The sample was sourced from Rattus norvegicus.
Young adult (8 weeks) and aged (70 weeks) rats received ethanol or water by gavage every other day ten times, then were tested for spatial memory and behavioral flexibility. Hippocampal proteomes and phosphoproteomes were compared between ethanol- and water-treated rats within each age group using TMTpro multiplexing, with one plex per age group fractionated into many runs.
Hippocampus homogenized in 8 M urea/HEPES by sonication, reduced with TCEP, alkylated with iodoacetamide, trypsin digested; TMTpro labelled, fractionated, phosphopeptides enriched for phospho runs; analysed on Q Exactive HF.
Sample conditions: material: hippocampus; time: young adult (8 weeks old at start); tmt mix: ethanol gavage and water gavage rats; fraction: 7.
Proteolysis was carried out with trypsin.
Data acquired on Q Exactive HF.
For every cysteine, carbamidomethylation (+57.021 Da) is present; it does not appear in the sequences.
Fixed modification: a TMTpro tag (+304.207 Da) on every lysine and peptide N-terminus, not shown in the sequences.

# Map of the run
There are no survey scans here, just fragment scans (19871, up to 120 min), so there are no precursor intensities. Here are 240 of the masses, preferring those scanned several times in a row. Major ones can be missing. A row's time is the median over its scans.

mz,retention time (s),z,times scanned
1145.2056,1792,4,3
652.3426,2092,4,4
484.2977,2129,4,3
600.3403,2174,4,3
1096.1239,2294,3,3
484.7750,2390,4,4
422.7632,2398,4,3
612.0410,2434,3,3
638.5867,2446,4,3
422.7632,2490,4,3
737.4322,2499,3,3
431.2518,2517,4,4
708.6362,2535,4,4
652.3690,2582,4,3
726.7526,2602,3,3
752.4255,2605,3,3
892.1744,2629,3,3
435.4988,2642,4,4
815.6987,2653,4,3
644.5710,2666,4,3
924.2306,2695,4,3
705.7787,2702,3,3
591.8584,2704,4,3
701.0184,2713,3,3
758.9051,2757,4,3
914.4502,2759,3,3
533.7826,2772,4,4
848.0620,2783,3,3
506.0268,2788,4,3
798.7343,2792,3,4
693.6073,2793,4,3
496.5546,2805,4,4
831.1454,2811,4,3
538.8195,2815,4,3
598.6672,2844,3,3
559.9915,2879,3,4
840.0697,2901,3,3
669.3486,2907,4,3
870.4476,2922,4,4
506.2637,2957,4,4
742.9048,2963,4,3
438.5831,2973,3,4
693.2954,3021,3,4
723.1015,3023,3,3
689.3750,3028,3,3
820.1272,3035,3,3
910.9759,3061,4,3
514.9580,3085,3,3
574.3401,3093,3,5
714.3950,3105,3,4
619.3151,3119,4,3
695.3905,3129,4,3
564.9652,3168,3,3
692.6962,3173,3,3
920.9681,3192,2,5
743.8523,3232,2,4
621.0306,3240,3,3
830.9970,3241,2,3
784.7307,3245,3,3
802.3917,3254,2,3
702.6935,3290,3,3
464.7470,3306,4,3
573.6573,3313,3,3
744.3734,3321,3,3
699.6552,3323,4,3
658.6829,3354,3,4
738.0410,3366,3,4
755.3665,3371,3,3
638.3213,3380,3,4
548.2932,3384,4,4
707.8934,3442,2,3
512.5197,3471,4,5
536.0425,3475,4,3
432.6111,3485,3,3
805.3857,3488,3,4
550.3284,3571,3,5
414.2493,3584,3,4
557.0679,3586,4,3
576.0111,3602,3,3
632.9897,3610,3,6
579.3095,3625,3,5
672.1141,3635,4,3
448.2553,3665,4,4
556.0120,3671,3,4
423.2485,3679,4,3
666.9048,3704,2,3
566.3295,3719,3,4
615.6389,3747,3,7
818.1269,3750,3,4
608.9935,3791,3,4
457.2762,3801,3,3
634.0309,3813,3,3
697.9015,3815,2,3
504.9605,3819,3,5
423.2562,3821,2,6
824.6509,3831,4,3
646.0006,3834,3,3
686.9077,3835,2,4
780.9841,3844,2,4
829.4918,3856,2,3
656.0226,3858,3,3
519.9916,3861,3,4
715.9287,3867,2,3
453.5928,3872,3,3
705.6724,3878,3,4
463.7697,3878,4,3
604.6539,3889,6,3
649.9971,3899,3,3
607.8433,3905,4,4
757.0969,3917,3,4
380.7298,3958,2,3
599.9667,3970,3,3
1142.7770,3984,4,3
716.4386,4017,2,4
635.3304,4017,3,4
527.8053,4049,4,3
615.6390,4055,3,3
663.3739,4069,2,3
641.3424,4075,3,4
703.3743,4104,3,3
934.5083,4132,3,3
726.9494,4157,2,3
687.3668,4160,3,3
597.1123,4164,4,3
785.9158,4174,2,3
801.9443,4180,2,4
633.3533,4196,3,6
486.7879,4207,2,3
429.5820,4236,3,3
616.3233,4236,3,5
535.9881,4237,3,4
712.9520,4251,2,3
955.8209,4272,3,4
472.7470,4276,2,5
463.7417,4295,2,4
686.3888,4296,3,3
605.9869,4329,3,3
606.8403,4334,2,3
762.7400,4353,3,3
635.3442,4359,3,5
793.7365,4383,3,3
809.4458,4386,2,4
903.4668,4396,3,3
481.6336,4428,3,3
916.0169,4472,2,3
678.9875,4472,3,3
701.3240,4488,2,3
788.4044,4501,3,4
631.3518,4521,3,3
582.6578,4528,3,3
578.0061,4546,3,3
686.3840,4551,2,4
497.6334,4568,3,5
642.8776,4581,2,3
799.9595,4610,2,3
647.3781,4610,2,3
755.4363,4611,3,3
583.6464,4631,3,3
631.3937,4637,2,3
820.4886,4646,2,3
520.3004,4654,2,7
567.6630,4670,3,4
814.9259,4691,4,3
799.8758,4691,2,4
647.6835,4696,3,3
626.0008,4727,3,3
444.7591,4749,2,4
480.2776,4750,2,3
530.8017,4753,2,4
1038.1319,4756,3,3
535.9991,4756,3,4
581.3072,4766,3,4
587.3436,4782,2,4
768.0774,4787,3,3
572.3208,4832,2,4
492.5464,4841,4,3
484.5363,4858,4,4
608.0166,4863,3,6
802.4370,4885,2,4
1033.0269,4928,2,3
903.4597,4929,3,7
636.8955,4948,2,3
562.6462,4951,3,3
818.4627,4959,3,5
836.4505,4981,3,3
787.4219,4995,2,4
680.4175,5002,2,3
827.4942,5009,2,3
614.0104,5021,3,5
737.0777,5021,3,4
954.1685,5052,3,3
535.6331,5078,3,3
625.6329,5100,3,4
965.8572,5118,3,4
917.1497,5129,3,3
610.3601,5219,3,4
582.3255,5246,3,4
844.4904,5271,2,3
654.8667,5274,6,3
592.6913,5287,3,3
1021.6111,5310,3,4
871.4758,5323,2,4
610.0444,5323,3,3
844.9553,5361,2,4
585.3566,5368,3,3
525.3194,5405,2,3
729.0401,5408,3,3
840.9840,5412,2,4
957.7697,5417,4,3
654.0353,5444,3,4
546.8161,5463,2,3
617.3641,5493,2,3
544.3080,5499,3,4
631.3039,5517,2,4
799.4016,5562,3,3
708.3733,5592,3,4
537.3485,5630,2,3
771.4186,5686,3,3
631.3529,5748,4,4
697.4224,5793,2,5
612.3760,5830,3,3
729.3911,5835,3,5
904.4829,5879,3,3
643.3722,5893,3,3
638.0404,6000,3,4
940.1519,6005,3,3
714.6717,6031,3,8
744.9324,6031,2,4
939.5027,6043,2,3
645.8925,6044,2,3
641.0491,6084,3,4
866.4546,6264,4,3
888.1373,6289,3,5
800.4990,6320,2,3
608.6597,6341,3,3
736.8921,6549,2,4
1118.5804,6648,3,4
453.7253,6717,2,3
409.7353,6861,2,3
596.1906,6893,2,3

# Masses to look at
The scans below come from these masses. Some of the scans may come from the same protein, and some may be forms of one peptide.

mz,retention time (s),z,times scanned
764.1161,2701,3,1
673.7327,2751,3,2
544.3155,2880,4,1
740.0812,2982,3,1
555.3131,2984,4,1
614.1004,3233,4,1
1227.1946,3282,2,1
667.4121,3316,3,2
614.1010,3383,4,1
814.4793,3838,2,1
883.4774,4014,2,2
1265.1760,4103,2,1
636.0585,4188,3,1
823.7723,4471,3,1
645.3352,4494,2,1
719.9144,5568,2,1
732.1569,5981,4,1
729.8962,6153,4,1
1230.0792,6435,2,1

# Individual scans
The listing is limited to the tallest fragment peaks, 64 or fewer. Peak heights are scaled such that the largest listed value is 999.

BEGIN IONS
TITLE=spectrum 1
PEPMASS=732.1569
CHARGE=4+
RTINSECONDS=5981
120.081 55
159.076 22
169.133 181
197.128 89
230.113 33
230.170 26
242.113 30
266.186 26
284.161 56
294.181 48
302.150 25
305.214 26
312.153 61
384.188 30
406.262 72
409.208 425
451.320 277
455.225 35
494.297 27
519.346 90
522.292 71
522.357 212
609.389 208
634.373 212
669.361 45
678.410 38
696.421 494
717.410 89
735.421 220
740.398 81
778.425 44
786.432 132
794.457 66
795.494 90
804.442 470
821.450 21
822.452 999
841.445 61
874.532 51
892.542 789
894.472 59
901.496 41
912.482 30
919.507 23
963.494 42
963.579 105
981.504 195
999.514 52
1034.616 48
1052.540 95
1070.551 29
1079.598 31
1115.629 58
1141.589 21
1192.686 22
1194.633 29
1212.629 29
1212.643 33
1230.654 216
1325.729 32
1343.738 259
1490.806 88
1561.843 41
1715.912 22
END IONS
Ions assigned:
451.320 y1 +K
522.357 y2 +A
609.389 y3 +S
696.421 y4 +S
795.494 y5 +V
892.542 y6 +P
963.579 y7 +A
1034.616 y8 +A
1192.686 y10 +SA
406.262 b1 +T
519.346 b2 +I
634.373 b3 +D
735.421 b4 +T
822.452 b5 +S
919.507 b6 +P
1115.629 b8 +PV
1230.654 b9 +D
1343.738 b10 +I
1490.806 b11 +F
1561.843 b12 +A
678.410 y4-H2O
874.532 y6-H2O
717.410 b4-H2O
804.442 b5-H2O
901.496 b6-H2O
1212.643 b9-H2O
1325.729 b10-H2O
1715.912 b14-H2O
794.457 a5
159.076 int AS
169.133 int PV-CO
197.128 int PV
230.113 int ASA
284.161 int PVS
294.181 int PPV
312.153 int PVD
409.208 int PPVD
522.292 int PPVDI
669.361 int PPVDIF
120.081 imm F
305.214 cleaved tag
Peptide call: TIDTSPPVDIFATASAAAPVSSAK (confidence 99%)

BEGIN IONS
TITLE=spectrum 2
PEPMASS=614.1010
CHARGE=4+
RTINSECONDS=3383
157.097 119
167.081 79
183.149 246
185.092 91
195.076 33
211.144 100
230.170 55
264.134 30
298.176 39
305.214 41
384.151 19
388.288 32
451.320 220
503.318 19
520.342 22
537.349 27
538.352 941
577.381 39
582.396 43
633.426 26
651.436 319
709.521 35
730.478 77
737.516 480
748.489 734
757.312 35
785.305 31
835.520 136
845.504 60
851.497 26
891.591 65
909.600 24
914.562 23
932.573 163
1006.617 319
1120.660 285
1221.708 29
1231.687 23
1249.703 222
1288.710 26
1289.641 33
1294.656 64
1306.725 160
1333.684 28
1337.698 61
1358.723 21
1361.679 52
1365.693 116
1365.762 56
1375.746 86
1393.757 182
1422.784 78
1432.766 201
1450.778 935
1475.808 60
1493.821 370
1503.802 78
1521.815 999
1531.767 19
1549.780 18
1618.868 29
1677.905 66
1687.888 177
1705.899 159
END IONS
Ions assigned:
451.320 y1 +K
538.352 y2 +S
651.436 y3 +L
748.489 y4 +P
835.520 y5 +S
932.573 y6 +P
737.516 b1 +K
891.591 b3 +PG
1006.617 b4 +N[Deamidated]
1120.660 b5 +N
1249.703 b6 +E
1306.725 b7 +G
1393.757 b8 +S
1450.778 b9 +G
1521.815 b10 +A
1618.868 b11 +P
1705.899 b12 +S
520.342 y2-H2O
633.426 y3-H2O
730.478 y4-H2O
914.562 y6-H2O
1231.687 b6-H2O
1288.710 b7-H2O
1375.746 b8-H2O
1432.766 b9-H2O
1503.802 b10-H2O
1687.888 b12-H2O
709.521 a1
1221.708 a6
1365.762 a8
1422.784 a9
1493.821 a10
1677.905 a12
157.097 int PS-CO
167.081 int PS-H2O
183.149 int PL-CO
185.092 int PS
211.144 int PL
298.176 int SPL
384.151 int PGN[Deamidated]N
305.214 cleaved tag
Peptide call: KPGN[Deamidated]NEGSGAPSPLSK (confidence 55%) / KPGNN[Deamidated]EGSGAPSPLSK (confidence 45%)
These differ only in where the modification sits.

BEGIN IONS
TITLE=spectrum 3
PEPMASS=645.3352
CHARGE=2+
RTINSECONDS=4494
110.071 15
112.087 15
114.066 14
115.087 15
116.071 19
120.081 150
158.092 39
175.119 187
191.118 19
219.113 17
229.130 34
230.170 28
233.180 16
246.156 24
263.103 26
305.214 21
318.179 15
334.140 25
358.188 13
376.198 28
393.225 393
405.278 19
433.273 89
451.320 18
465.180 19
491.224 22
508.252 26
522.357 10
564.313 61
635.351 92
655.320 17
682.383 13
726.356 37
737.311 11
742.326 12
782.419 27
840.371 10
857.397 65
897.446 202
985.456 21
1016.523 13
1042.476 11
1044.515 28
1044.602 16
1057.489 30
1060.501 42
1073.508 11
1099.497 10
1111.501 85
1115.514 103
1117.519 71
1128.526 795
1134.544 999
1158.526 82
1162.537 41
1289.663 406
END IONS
Ions assigned:
175.119 y1 +R
246.156 y2 +A
393.225 y3 +F
508.252 y4 +D
655.320 y5 +F
726.356 y6 +A
857.397 y7 +M
433.273 b1 +Q
564.313 b2 +M
635.351 b3 +A
782.419 b4 +F
897.446 b5 +D
1044.515 b6 +F
158.092 y1-NH3
229.130 y2-NH3
376.198 y3-NH3
491.224 y4-NH3
840.371 y7-NH3
405.278 a1
1016.523 a6
1289.663 parent
334.140 int AFD
465.180 int MAFD
112.087 imm R-NH3
120.081 imm F
305.214 cleaved tag
Peptide call: QMAFDFAR (confidence 99%)

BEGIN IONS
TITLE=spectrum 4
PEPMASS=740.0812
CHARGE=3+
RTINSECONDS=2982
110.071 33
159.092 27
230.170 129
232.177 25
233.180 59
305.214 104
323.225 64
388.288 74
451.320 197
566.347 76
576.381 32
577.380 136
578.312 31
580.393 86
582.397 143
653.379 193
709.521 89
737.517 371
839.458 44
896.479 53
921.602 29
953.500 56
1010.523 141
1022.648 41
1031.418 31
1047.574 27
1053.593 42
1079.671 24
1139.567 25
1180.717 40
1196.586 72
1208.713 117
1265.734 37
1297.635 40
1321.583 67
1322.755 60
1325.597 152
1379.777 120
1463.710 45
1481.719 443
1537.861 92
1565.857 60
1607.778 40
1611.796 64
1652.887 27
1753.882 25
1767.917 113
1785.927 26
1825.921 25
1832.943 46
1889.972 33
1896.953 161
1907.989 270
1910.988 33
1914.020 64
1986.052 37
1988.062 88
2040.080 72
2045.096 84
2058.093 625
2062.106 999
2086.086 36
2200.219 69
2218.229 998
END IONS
Ions assigned:
451.320 y1 +K
566.347 y2 +D
653.379 y3 +S
839.458 y4 +W
896.479 y5 +G
953.500 y6 +G
1010.523 y7 +G
1139.567 y8 +E
1196.586 y9 +G
1297.635 y10 +T
1481.719 y12 +PS
737.517 b1 +K
921.602 b3 +PS
1022.648 b4 +T
1079.671 b5 +G
1208.713 b6 +E
1265.734 b7 +G
1322.755 b8 +G
1379.777 b9 +G
1565.857 b10 +W
1652.887 b11 +S
1767.917 b12 +D
1463.710 y12-H2O
709.521 a1
1180.717 a6
1537.861 a10
2218.229 parent
159.092 imm W
305.214 cleaved tag
Peptide call: KPSTGEGGGWSDK (confidence 99%)

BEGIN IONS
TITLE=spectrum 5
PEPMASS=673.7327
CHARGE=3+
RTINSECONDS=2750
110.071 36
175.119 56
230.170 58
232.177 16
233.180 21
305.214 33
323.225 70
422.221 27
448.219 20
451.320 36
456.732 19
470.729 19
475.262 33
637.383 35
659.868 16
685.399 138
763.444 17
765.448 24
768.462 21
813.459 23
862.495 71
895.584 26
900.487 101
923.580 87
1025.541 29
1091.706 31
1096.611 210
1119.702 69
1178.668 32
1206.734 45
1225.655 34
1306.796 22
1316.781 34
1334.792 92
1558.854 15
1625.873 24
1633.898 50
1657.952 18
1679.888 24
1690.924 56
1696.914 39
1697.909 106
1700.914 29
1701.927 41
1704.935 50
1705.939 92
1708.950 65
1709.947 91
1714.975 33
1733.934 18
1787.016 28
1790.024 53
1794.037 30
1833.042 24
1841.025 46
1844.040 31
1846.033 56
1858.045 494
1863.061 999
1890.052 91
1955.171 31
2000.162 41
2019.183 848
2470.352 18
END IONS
Ions assigned:
175.119 y1 +R
475.262 y5
685.399 y7 +PI
813.459 y8 +Q
900.487 y9 +S
1096.611 y11 +PV
1225.655 y12 +E
1657.952 y13 +K
923.580 b3 +GKE
1119.702 b5 +PV
1206.734 b6 +S
1334.792 b7 +Q
1316.781 b7-H2O
895.584 a3
1091.706 a5
1306.796 a7
2019.183 parent
305.214 cleaved tag
Peptide call: GKEPVSQPIGGSVR (confidence 99%)

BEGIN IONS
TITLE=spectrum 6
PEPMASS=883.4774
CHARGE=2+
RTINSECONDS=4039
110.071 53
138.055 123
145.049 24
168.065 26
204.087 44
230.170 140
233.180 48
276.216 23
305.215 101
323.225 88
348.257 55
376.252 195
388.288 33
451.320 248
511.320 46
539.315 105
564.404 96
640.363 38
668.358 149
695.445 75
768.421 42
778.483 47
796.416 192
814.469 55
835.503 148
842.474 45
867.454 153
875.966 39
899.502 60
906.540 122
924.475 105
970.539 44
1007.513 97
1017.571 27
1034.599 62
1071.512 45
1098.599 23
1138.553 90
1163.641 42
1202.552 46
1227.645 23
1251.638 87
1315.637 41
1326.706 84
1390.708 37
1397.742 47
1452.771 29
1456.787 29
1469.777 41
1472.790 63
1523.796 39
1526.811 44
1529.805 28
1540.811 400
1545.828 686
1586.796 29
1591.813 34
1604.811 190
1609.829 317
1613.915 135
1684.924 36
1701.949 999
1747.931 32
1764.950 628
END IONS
Ions assigned:
451.320 y1 +K
564.404 y2 +L
695.445 y3 +M
842.474 y4 +M[Oxidation]
899.502 y5 +G
970.539 y6 +A
1098.599 y7 +Q
1227.645 y8 +E
1390.708 y9 +Y
376.252 b1 +A
539.315 b2 +Y
668.358 b3 +E
796.416 b4 +Q
867.454 b5 +A
924.475 b6 +G
1071.512 b7 +M[Oxidation]
1202.552 b8 +M
1315.637 b9 +L
778.483 y4-CH4SO
835.503 y5-CH4SO
906.540 y6-CH4SO
1034.599 y7-CH4SO
1163.641 y8-CH4SO
1326.706 y9-CH4SO
1007.513 b7-CH4SO
1138.553 b8-CH4SO
1251.638 b9-CH4SO
348.257 a1
511.320 a2
640.363 a3
768.421 a4
305.215 cleaved tag
Peptide call: AYEQAGM[Oxidation]MLK (confidence 99%)

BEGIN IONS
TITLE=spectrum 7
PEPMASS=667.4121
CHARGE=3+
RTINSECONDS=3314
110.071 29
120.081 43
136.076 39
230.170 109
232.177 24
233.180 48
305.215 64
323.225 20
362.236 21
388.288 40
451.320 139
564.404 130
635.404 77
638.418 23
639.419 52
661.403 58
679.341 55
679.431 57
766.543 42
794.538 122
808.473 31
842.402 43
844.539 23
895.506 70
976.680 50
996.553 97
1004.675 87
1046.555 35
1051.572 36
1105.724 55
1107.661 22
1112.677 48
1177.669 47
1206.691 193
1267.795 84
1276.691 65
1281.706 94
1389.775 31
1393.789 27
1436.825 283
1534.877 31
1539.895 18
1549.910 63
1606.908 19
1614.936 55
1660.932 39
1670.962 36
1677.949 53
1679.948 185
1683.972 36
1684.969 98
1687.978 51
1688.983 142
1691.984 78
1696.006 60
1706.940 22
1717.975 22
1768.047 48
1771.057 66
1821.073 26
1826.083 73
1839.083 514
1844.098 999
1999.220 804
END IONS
Ions assigned:
451.320 y1 +K
564.404 y2 +I
679.431 y3 +D
808.473 y4 +E
895.506 y5 +S
996.553 y6 +T
1206.691 y8 +PI
362.236 b1 +G
794.538 b2 +K
1004.675 b4 +PI
1105.724 b5 +T
661.403 b7^2 +SE
1436.825 b8 +D
1549.910 b9 +I
766.543 a2
976.680 a4
305.215 cleaved tag
Peptide call: GKPITSEDIK (confidence 99%)

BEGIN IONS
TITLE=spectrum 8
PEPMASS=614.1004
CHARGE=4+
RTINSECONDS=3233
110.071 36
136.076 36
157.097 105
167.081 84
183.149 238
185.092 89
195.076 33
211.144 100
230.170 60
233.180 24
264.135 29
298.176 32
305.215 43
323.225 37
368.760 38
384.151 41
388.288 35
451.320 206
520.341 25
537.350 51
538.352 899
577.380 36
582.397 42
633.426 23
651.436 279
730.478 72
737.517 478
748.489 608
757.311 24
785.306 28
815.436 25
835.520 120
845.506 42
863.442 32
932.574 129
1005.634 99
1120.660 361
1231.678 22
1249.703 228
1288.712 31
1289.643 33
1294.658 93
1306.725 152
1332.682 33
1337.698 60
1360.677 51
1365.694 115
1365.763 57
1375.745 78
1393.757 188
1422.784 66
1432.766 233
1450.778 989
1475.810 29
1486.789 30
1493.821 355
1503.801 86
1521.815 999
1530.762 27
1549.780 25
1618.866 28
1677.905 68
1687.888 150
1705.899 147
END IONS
Ions assigned:
451.320 y1 +K
538.352 y2 +S
651.436 y3 +L
748.489 y4 +P
835.520 y5 +S
932.574 y6 +P
737.517 b1 +K
1005.634 b4 +PGN
1120.660 b5 +N[Deamidated]
1249.703 b6 +E
1306.725 b7 +G
1393.757 b8 +S
1450.778 b9 +G
1521.815 b10 +A
1618.866 b11 +P
1705.899 b12 +S
520.341 y2-H2O
633.426 y3-H2O
730.478 y4-H2O
1288.712 b7-H2O
1375.745 b8-H2O
1432.766 b9-H2O
1503.801 b10-H2O
1687.888 b12-H2O
1365.763 a8
1422.784 a9
1493.821 a10
1677.905 a12
157.097 int PS-CO
167.081 int PS-H2O
183.149 int PL-CO
185.092 int PS
211.144 int PL
298.176 int SPL
384.151 int PGNN[Deamidated]
305.215 cleaved tag
Peptide call: KPGNN[Deamidated]EGSGAPSPLSK (confidence 95%)

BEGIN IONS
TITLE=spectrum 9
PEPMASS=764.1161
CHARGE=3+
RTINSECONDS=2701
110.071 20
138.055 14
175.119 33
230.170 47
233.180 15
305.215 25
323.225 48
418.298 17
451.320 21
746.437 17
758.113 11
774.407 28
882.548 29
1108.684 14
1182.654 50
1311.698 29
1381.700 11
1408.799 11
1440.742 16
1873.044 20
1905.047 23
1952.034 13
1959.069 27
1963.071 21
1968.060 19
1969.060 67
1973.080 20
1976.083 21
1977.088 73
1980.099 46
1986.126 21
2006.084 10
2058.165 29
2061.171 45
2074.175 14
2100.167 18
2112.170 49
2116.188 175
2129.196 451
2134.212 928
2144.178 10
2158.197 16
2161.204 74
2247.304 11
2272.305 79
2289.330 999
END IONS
Ions assigned:
175.119 y1 +R
882.548 y4 +QFK
1182.654 y7 +GNE
1311.698 y8 +E
1440.742 y9 +E
1873.044 y10 +K
418.298 b1 +L
1108.684 b4 +KEE
1408.799 b7 +GNE
758.113 parent-H2O^3
305.215 cleaved tag
Peptide call: LKEEGNEQFKR (confidence 90%)

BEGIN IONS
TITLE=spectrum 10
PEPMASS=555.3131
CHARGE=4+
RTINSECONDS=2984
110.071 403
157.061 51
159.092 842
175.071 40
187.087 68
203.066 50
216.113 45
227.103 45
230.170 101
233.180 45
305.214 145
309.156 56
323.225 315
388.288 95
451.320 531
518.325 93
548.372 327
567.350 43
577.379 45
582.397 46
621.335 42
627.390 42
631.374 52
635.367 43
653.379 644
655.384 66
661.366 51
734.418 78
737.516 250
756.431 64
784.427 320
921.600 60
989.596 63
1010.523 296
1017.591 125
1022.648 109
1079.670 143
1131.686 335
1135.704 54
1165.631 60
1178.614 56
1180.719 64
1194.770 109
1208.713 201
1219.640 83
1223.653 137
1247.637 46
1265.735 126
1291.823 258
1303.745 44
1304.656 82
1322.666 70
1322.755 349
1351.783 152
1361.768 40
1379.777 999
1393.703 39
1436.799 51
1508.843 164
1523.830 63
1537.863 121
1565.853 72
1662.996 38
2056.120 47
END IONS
Same neutral mass as scan 4, at another charge and at about the same time. Shared peaks include that scan's b6, b7, b8, b9, b10, y1, y3 and y7.
Ions assigned:
451.320 y1 +K
653.379 y3 +SD
1010.523 y7
737.516 b1 +K
921.600 b3 +PS
1022.648 b4 +T
1079.670 b5 +G
1208.713 b6 +E
1265.735 b7 +G
1322.755 b8 +G
1379.777 b9 +G
1565.853 b10 +W
635.367 y3-H2O
1361.768 b9-H2O
1180.719 a6
1351.783 a9
1537.863 a10
175.071 int SD-CO
203.066 int SD
159.092 imm W
305.214 cleaved tag
Peptide call: KPSTGEGGGWSDK (confidence 99%)

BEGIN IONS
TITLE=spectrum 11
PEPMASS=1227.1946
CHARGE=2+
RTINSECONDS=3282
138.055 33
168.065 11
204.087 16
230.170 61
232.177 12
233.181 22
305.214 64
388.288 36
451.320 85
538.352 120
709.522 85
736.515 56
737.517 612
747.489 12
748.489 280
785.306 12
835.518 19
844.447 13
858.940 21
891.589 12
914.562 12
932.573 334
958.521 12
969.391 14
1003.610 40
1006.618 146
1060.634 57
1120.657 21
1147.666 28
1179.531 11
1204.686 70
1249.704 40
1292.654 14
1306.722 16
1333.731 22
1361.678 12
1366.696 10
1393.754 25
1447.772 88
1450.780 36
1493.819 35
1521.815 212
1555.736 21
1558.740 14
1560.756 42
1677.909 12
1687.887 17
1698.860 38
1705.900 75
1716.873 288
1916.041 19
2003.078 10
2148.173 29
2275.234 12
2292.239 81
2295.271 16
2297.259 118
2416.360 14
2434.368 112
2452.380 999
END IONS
The same neutral mass as scan 8, at another charge. A modification may sit on another residue here, which would move the fragments between the two sites. Recurring here: that scan's b9, b10, b12, y1, y2, y4, y5 and y6.
Ions assigned:
451.320 y1 +K
538.352 y2 +S
748.489 y4 +PL
835.518 y5 +S
932.573 y6 +P
1003.610 y7 +A
1060.634 y8 +G
1147.666 y9 +S
1204.686 y10 +G
1333.731 y11 +E
1447.772 y12 +N
1716.873 y15 +PGN[Deamidated]
858.940 y15^2
737.517 b1 +K
891.589 b3 +PG
1006.618 b4 +N[Deamidated]
1120.657 b5 +N
1249.704 b6 +E
1306.722 b7 +G
1393.754 b8 +S
1450.780 b9 +G
1521.815 b10 +A
1705.900 b12 +PS
1916.041 b14 +PL
958.521 b14^2
2003.078 b15 +S
914.562 y6-H2O
1698.860 y15-H2O
1687.887 b12-H2O
844.447 b12-H2O^2
709.522 a1
1493.819 a10
1677.909 a12
305.214 cleaved tag
Peptide call: KPGN[Deamidated]NEGSGAPSPLSK (confidence 99%)

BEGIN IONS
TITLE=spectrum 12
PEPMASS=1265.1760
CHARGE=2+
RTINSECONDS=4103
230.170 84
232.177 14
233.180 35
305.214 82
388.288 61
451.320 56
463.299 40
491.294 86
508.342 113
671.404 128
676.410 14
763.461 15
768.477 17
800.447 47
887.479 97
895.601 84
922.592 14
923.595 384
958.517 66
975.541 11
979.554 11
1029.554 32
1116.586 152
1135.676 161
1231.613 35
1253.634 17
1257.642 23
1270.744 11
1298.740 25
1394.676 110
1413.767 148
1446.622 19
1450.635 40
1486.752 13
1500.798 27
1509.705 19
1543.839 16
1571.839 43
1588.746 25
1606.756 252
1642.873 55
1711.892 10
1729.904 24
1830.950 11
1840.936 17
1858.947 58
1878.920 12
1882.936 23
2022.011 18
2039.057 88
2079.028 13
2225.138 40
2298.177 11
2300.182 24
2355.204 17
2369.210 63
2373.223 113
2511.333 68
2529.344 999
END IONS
Ions assigned:
451.320 y1 +K
508.342 y2 +G
671.404 y3 +Y
800.447 y4 +E
887.479 y5 +S
958.517 y6 +A
1029.554 y7 +A
1116.586 y8 +S
1231.613 y9 +D
1394.676 y10 +Y
1509.705 y11 +D
1606.756 y12 +P
2039.057 y13 +K
491.294 b1 +W
923.595 b2 +K
1135.676 b4 +PD
1298.740 b5 +Y
1413.767 b6 +D
1500.798 b7 +S
1571.839 b8 +A
1642.873 b9 +A
1729.904 b10 +S
1858.947 b11 +E
2022.011 b12 +Y
2079.028 b13 +G
1588.746 y12-H2O
1711.892 b10-H2O
1840.936 b11-H2O
463.299 a1
895.601 a2
1270.744 a5
1543.839 a8
1830.950 a11
2529.344 parent
305.214 cleaved tag
Peptide call: WKPDYDSAASEYGK (confidence 99%)

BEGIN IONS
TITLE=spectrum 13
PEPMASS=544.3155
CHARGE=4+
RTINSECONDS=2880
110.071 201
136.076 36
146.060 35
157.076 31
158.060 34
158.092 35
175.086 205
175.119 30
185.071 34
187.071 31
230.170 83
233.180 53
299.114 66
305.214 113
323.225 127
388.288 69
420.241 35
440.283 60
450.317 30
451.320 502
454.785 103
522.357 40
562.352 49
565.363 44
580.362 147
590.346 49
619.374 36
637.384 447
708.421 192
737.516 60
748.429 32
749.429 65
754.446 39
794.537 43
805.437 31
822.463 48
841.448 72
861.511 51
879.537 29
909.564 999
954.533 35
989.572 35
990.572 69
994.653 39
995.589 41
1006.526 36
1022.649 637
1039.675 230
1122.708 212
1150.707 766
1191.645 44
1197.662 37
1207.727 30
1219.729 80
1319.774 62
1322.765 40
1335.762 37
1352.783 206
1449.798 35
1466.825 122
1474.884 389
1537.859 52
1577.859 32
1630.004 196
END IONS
Ions assigned:
451.320 y1 +K
580.362 y2 +E
637.384 y3 +G
708.421 y4 +A
822.463 y5 +N
737.516 b1 +K
794.537 b2 +G
909.564 b3 +D
1022.649 b4 +L
1150.707 b5 +Q
1352.783 b6 +W[Oxidation]
1466.825 b7 +N
1537.859 b8 +A
562.352 y2-H2O
619.374 y3-H2O
805.437 y5-NH3
1006.526 y6-H2O
1335.762 b6-NH3
1449.798 b7-NH3
1577.859 b9-NH3
994.653 a4
1122.708 a5
187.071 int GE
305.214 cleaved tag
Peptide call: KGDLQW[Oxidation]NAGEK (confidence 90%)

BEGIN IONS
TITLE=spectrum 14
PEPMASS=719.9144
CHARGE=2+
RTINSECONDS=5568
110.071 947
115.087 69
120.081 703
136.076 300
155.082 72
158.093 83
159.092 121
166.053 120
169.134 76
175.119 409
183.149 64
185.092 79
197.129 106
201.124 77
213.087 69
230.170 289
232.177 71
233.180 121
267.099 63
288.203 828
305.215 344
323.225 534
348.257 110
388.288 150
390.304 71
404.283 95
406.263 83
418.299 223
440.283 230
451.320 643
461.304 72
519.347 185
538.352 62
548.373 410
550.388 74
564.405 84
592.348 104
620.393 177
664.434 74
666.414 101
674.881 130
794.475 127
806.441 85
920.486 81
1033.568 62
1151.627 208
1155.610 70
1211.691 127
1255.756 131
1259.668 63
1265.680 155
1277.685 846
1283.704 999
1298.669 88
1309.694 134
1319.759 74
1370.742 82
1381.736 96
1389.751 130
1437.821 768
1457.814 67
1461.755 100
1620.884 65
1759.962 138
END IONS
Ions assigned:
175.119 y1 +R
288.203 y2 +L
920.486 y7
1033.568 y8 +L
406.263 b1 +T
519.347 b2 +L
666.414 b3 +F
794.475 b4 +Q
1151.627 b7 +LED
158.093 y1-NH3
120.081 imm F
305.215 cleaved tag
Peptide call: TLFQLEDLR (confidence 99%)

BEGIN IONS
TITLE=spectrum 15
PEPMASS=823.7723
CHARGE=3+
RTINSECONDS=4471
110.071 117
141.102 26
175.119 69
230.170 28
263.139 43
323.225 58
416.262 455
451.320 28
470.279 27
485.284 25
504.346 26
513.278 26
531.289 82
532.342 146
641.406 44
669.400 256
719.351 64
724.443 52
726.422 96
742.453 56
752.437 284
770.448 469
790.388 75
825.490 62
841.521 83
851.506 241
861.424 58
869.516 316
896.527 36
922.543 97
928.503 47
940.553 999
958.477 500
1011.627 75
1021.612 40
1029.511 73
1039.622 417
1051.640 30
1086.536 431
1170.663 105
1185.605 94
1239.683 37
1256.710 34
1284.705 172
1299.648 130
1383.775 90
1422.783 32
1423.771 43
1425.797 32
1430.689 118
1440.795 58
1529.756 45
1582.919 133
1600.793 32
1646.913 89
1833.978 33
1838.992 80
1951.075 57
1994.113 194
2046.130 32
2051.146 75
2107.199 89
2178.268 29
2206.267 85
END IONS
Ions assigned:
175.119 y1 +R
416.262 y4 +AAV
531.289 y5 +N[Deamidated]
719.351 y7 +GM
790.388 y8 +A
861.424 y9 +A
958.477 y10 +P
1029.511 y11 +A
1086.536 y12 +G
1185.605 y13 +V
1299.648 y14 +N
1430.689 y15 +M
1529.756 y16 +V
1600.793 y17 +A
532.342 b3 +GGL
669.400 b4 +H
770.448 b5 +T
869.516 b6 +V
940.553 b7 +A
1039.622 b8 +V
1170.663 b9 +M
1284.705 b10 +N
1383.775 b11 +V
1440.795 b12 +G
752.437 b5-H2O
851.506 b6-H2O
922.543 b7-H2O
1021.612 b8-H2O
1422.783 b12-H2O
1423.771 b12-NH3
504.346 a3
641.406 a4
742.453 a5
841.521 a6
1011.627 a8
1256.710 a10
110.071 imm H
Peptide call: GGLHTVAVMNVGAPAAGMN[Deamidated]AAVR (confidence 99%)

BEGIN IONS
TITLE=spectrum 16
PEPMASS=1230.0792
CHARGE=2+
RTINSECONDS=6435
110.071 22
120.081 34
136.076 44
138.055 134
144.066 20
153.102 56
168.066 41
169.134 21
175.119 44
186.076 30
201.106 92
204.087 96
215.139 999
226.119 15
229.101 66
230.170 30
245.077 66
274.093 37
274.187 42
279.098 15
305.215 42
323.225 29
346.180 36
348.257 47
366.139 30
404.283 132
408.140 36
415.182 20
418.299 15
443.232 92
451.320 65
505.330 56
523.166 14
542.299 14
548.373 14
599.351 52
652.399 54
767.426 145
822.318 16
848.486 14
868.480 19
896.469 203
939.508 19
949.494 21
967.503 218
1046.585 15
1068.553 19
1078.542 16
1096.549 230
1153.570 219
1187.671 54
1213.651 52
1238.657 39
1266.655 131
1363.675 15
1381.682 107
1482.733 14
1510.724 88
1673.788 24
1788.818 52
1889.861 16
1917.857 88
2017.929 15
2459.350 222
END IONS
Ions assigned:
215.139 y2 +PV
346.180 y3 +M
443.232 y4 +P
542.299 y5 +V
404.283 b1 +V
505.330 b2 +T
652.399 b3 +F
767.426 b4 +D
896.469 b5 +E
967.503 b6 +A
1096.549 b7 +E
1153.570 b8 +G
1266.655 b9 +L
1381.682 b10 +D
1510.724 b11 +E
1673.788 b12 +Y
1788.818 b13 +D
1917.857 b14 +E
949.494 b6-H2O
1078.542 b7-H2O
1363.675 b10-H2O
868.480 a5
939.508 a6
1068.553 a7
1238.657 a9
1482.733 a11
1889.861 a14
201.106 int PM-CO
229.101 int PM
245.077 int DE
279.098 int YD
408.140 int DEY
415.182 int EGLD
523.166 int DEYD
120.081 imm F
136.076 imm Y
305.215 cleaved tag
Peptide call: VTFDEAEGLDEYDEVPMPV (confidence 99%)

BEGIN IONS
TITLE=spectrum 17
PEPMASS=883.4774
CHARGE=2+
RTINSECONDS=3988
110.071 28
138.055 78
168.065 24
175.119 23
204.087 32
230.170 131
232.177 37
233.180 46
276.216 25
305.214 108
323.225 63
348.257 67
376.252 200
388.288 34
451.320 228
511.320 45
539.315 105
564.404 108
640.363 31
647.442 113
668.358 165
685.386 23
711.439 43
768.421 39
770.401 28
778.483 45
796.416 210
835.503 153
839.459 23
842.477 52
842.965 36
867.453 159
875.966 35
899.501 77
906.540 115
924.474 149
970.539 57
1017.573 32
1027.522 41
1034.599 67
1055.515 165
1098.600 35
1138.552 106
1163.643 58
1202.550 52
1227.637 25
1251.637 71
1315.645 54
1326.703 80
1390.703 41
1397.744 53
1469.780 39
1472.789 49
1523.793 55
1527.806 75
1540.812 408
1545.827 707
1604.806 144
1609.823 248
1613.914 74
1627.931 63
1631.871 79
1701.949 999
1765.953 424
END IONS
The same precursor as scan 6. A modification may sit on another residue here, which would move the fragments between the two sites. Shared peaks include scan 6's y1, y2, y4, y5, y6, y7, y8 and y9.
Ions assigned:
451.320 y1 +K
564.404 y2 +L
711.439 y3 +M[Oxidation]
842.477 y4 +M
899.501 y5 +G
970.539 y6 +A
1098.600 y7 +Q
1227.637 y8 +E
1390.703 y9 +Y
376.252 b1 +A
539.315 b2 +Y
668.358 b3 +E
796.416 b4 +Q
867.453 b5 +A
924.474 b6 +G
1055.515 b7 +M
1202.550 b8 +M[Oxidation]
1315.645 b9 +L
647.442 y3-CH4SO
778.483 y4-CH4SO
835.503 y5-CH4SO
906.540 y6-CH4SO
1034.599 y7-CH4SO
1163.643 y8-CH4SO
1326.703 y9-CH4SO
1138.552 b8-CH4SO
1251.637 b9-CH4SO
348.257 a1
511.320 a2
640.363 a3
768.421 a4
839.459 a5
1027.522 a7
1765.953 parent
305.214 cleaved tag
Peptide call: AYEQAGMM[Oxidation]LK (confidence 99%)

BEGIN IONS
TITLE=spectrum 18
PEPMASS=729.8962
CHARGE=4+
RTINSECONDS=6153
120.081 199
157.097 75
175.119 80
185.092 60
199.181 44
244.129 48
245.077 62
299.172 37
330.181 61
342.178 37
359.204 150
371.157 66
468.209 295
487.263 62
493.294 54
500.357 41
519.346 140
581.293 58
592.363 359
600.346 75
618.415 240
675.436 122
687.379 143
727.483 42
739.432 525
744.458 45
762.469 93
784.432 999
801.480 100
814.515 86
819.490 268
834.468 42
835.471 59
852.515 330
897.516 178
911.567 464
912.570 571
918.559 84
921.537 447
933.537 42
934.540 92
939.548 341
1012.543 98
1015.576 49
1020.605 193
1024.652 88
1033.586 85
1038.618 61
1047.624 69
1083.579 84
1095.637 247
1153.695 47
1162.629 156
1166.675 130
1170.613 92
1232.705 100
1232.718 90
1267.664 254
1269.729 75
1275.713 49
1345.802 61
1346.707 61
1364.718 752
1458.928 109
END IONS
Ions assigned:
175.119 y1 +R
359.204 y3 +PS
487.263 y4 +Q
600.346 y5 +L
687.379 y6 +S
784.432 y7 +P
897.516 y8 +L
1012.543 y9 +D
1083.579 y10 +A
1170.613 y11 +S
1267.664 y12 +P
1364.718 y13 +P
493.294 b2 +ST
592.363 b3 +V
739.432 b4 +F
852.515 b5 +L
939.548 b6 +S
1038.618 b7 +V
1095.637 b8 +G
1166.675 b9 +A
342.178 y3-NH3
1346.707 y13-H2O
921.537 b6-H2O
1020.605 b7-H2O
157.097 int VG
185.092 int SP
244.129 int SVG
371.157 int EGSP
468.209 int PPSAD
581.293 int PPSADL
120.081 imm F
Peptide call: STVFLSVGAIEGSPPSADLPSLQPSR (confidence 99%)

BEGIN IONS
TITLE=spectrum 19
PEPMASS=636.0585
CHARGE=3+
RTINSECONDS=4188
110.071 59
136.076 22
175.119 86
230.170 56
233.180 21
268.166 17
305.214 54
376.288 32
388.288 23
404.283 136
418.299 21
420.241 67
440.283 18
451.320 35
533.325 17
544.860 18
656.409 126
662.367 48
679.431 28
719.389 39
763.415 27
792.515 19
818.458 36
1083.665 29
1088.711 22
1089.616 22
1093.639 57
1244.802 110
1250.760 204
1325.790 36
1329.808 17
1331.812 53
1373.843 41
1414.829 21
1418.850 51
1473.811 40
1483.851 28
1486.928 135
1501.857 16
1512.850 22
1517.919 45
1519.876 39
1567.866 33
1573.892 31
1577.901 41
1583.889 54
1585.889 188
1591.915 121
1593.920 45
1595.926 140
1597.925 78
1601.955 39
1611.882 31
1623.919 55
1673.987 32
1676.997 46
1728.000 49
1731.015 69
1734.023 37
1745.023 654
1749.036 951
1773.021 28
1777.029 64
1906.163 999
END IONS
Ions assigned:
175.119 y1 +R
656.409 y6
1088.711 y7 +K
544.860 y7^2
1244.802 y9 +GV
1373.843 y10 +E
1486.928 y11 +L
420.241 b1 +D
533.325 b2 +L
662.367 b3 +E
719.389 b4 +G
818.458 b5 +V
1250.760 b6 +K
1418.850 b8 +PA
1517.919 b9 +V
1329.808 b7-H2O
1906.163 parent
305.214 cleaved tag
Peptide call: DLEGVKPAVLTR (confidence 99%)

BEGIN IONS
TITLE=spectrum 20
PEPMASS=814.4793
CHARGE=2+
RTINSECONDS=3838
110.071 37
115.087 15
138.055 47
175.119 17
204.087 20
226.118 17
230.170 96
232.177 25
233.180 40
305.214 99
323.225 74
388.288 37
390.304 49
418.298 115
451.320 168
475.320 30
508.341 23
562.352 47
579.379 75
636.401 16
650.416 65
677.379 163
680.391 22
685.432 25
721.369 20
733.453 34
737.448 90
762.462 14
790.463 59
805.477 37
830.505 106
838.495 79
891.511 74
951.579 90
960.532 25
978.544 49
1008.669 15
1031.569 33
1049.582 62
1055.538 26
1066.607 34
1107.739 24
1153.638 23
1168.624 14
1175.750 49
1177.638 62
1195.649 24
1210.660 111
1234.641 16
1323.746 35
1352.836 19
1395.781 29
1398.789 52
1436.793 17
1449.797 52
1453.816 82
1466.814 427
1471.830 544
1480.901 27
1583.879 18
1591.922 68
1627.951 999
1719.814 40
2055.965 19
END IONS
Ions assigned:
451.320 y1 +K
579.379 y2 +Q
650.416 y3 +A
737.448 y4 +S
838.495 y5 +T
951.579 y6 +L
1066.607 y7 +D
1153.638 y8 +S
1210.660 y9 +G
418.298 b1 +L
475.320 b2 +G
562.352 b3 +S
677.379 b4 +D
790.463 b5 +L
891.511 b6 +T
978.544 b7 +S
1049.582 b8 +A
1177.638 b9 +Q
960.532 b7-H2O
1031.569 b8-H2O
390.304 a1
805.477 parent-H2O^2
1627.951 parent
305.214 cleaved tag
Peptide call: LGSDLTSAQK (confidence 99%)

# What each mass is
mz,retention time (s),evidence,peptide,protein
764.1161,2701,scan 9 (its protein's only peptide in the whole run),LKEEGNEQFKR,Ttc1 (rests on one peptide)
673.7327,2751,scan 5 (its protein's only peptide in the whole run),GKEPVSQPIGGSVR,Mast4 (rests on one peptide)
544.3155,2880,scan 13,KGDLQW[Oxidation]NAGEK,Snap91
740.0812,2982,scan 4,KPSTGEGGGWSDK,a variant or close relative of Cd99l2
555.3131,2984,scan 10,KPSTGEGGGWSDK,a variant or close relative of Cd99l2
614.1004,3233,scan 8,KPGNN[Deamidated]EGSGAPSPLSK,Snap91
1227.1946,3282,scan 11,KPGN[Deamidated]NEGSGAPSPLSK,Snap91
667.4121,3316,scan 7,GKPITSEDIK,Pfkm
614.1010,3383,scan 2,KPGN[Deamidated]NEGSGAPSPLSK (site uncertain),Snap91
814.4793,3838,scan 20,LGSDLTSAQK,Golga3
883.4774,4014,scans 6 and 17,AYEQAGMM[Oxidation]LK,Napg
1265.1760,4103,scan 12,WKPDYDSAASEYGK,Napg
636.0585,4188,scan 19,DLEGVKPAVLTR,Slc4a1
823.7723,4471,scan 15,GGLHTVAVMNVGAPAAGMN[Deamidated]AAVR,Pfkm
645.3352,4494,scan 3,QMAFDFAR,Snap91
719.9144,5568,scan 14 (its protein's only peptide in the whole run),TLFQLEDLR,Myo1b (rests on one peptide)
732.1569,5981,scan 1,TIDTSPPVDIFATASAAAPVSSAK,Snap91
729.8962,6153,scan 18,STVFLSVGAIEGSPPSADLPSLQPSR,Shank3
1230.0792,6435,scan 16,VTFDEAEGLDEYDEVPMPV,Slc4a1

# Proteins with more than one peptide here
- Scans 1, 2, 3, 8, 11 and 13: 4 peptides of Clathrin coat assembly protein AP180 (Snap91, Q05140). These scans cover residues 140-147, 289-304, 321-344 and 789-799 of its 915 residues.
- Scans 6, 12 and 17: 2 peptides of Gamma-soluble NSF attachment protein (Napg, A6IXL2). These scans cover residues 27-40 and 77-86 of its 312 residues.
- Scans 7 and 15: 2 peptides of ATP-dependent 6-phosphofructokinase, muscle type (Pfkm, P47858). These scans cover residues 271-280 and 398-420 of its 780 residues.
- Scans 16 and 19: 2 peptides of Band 3 anion transport protein (Slc4a1, P23562). These scans cover residues 183-194 and 909-927 of its 927 residues.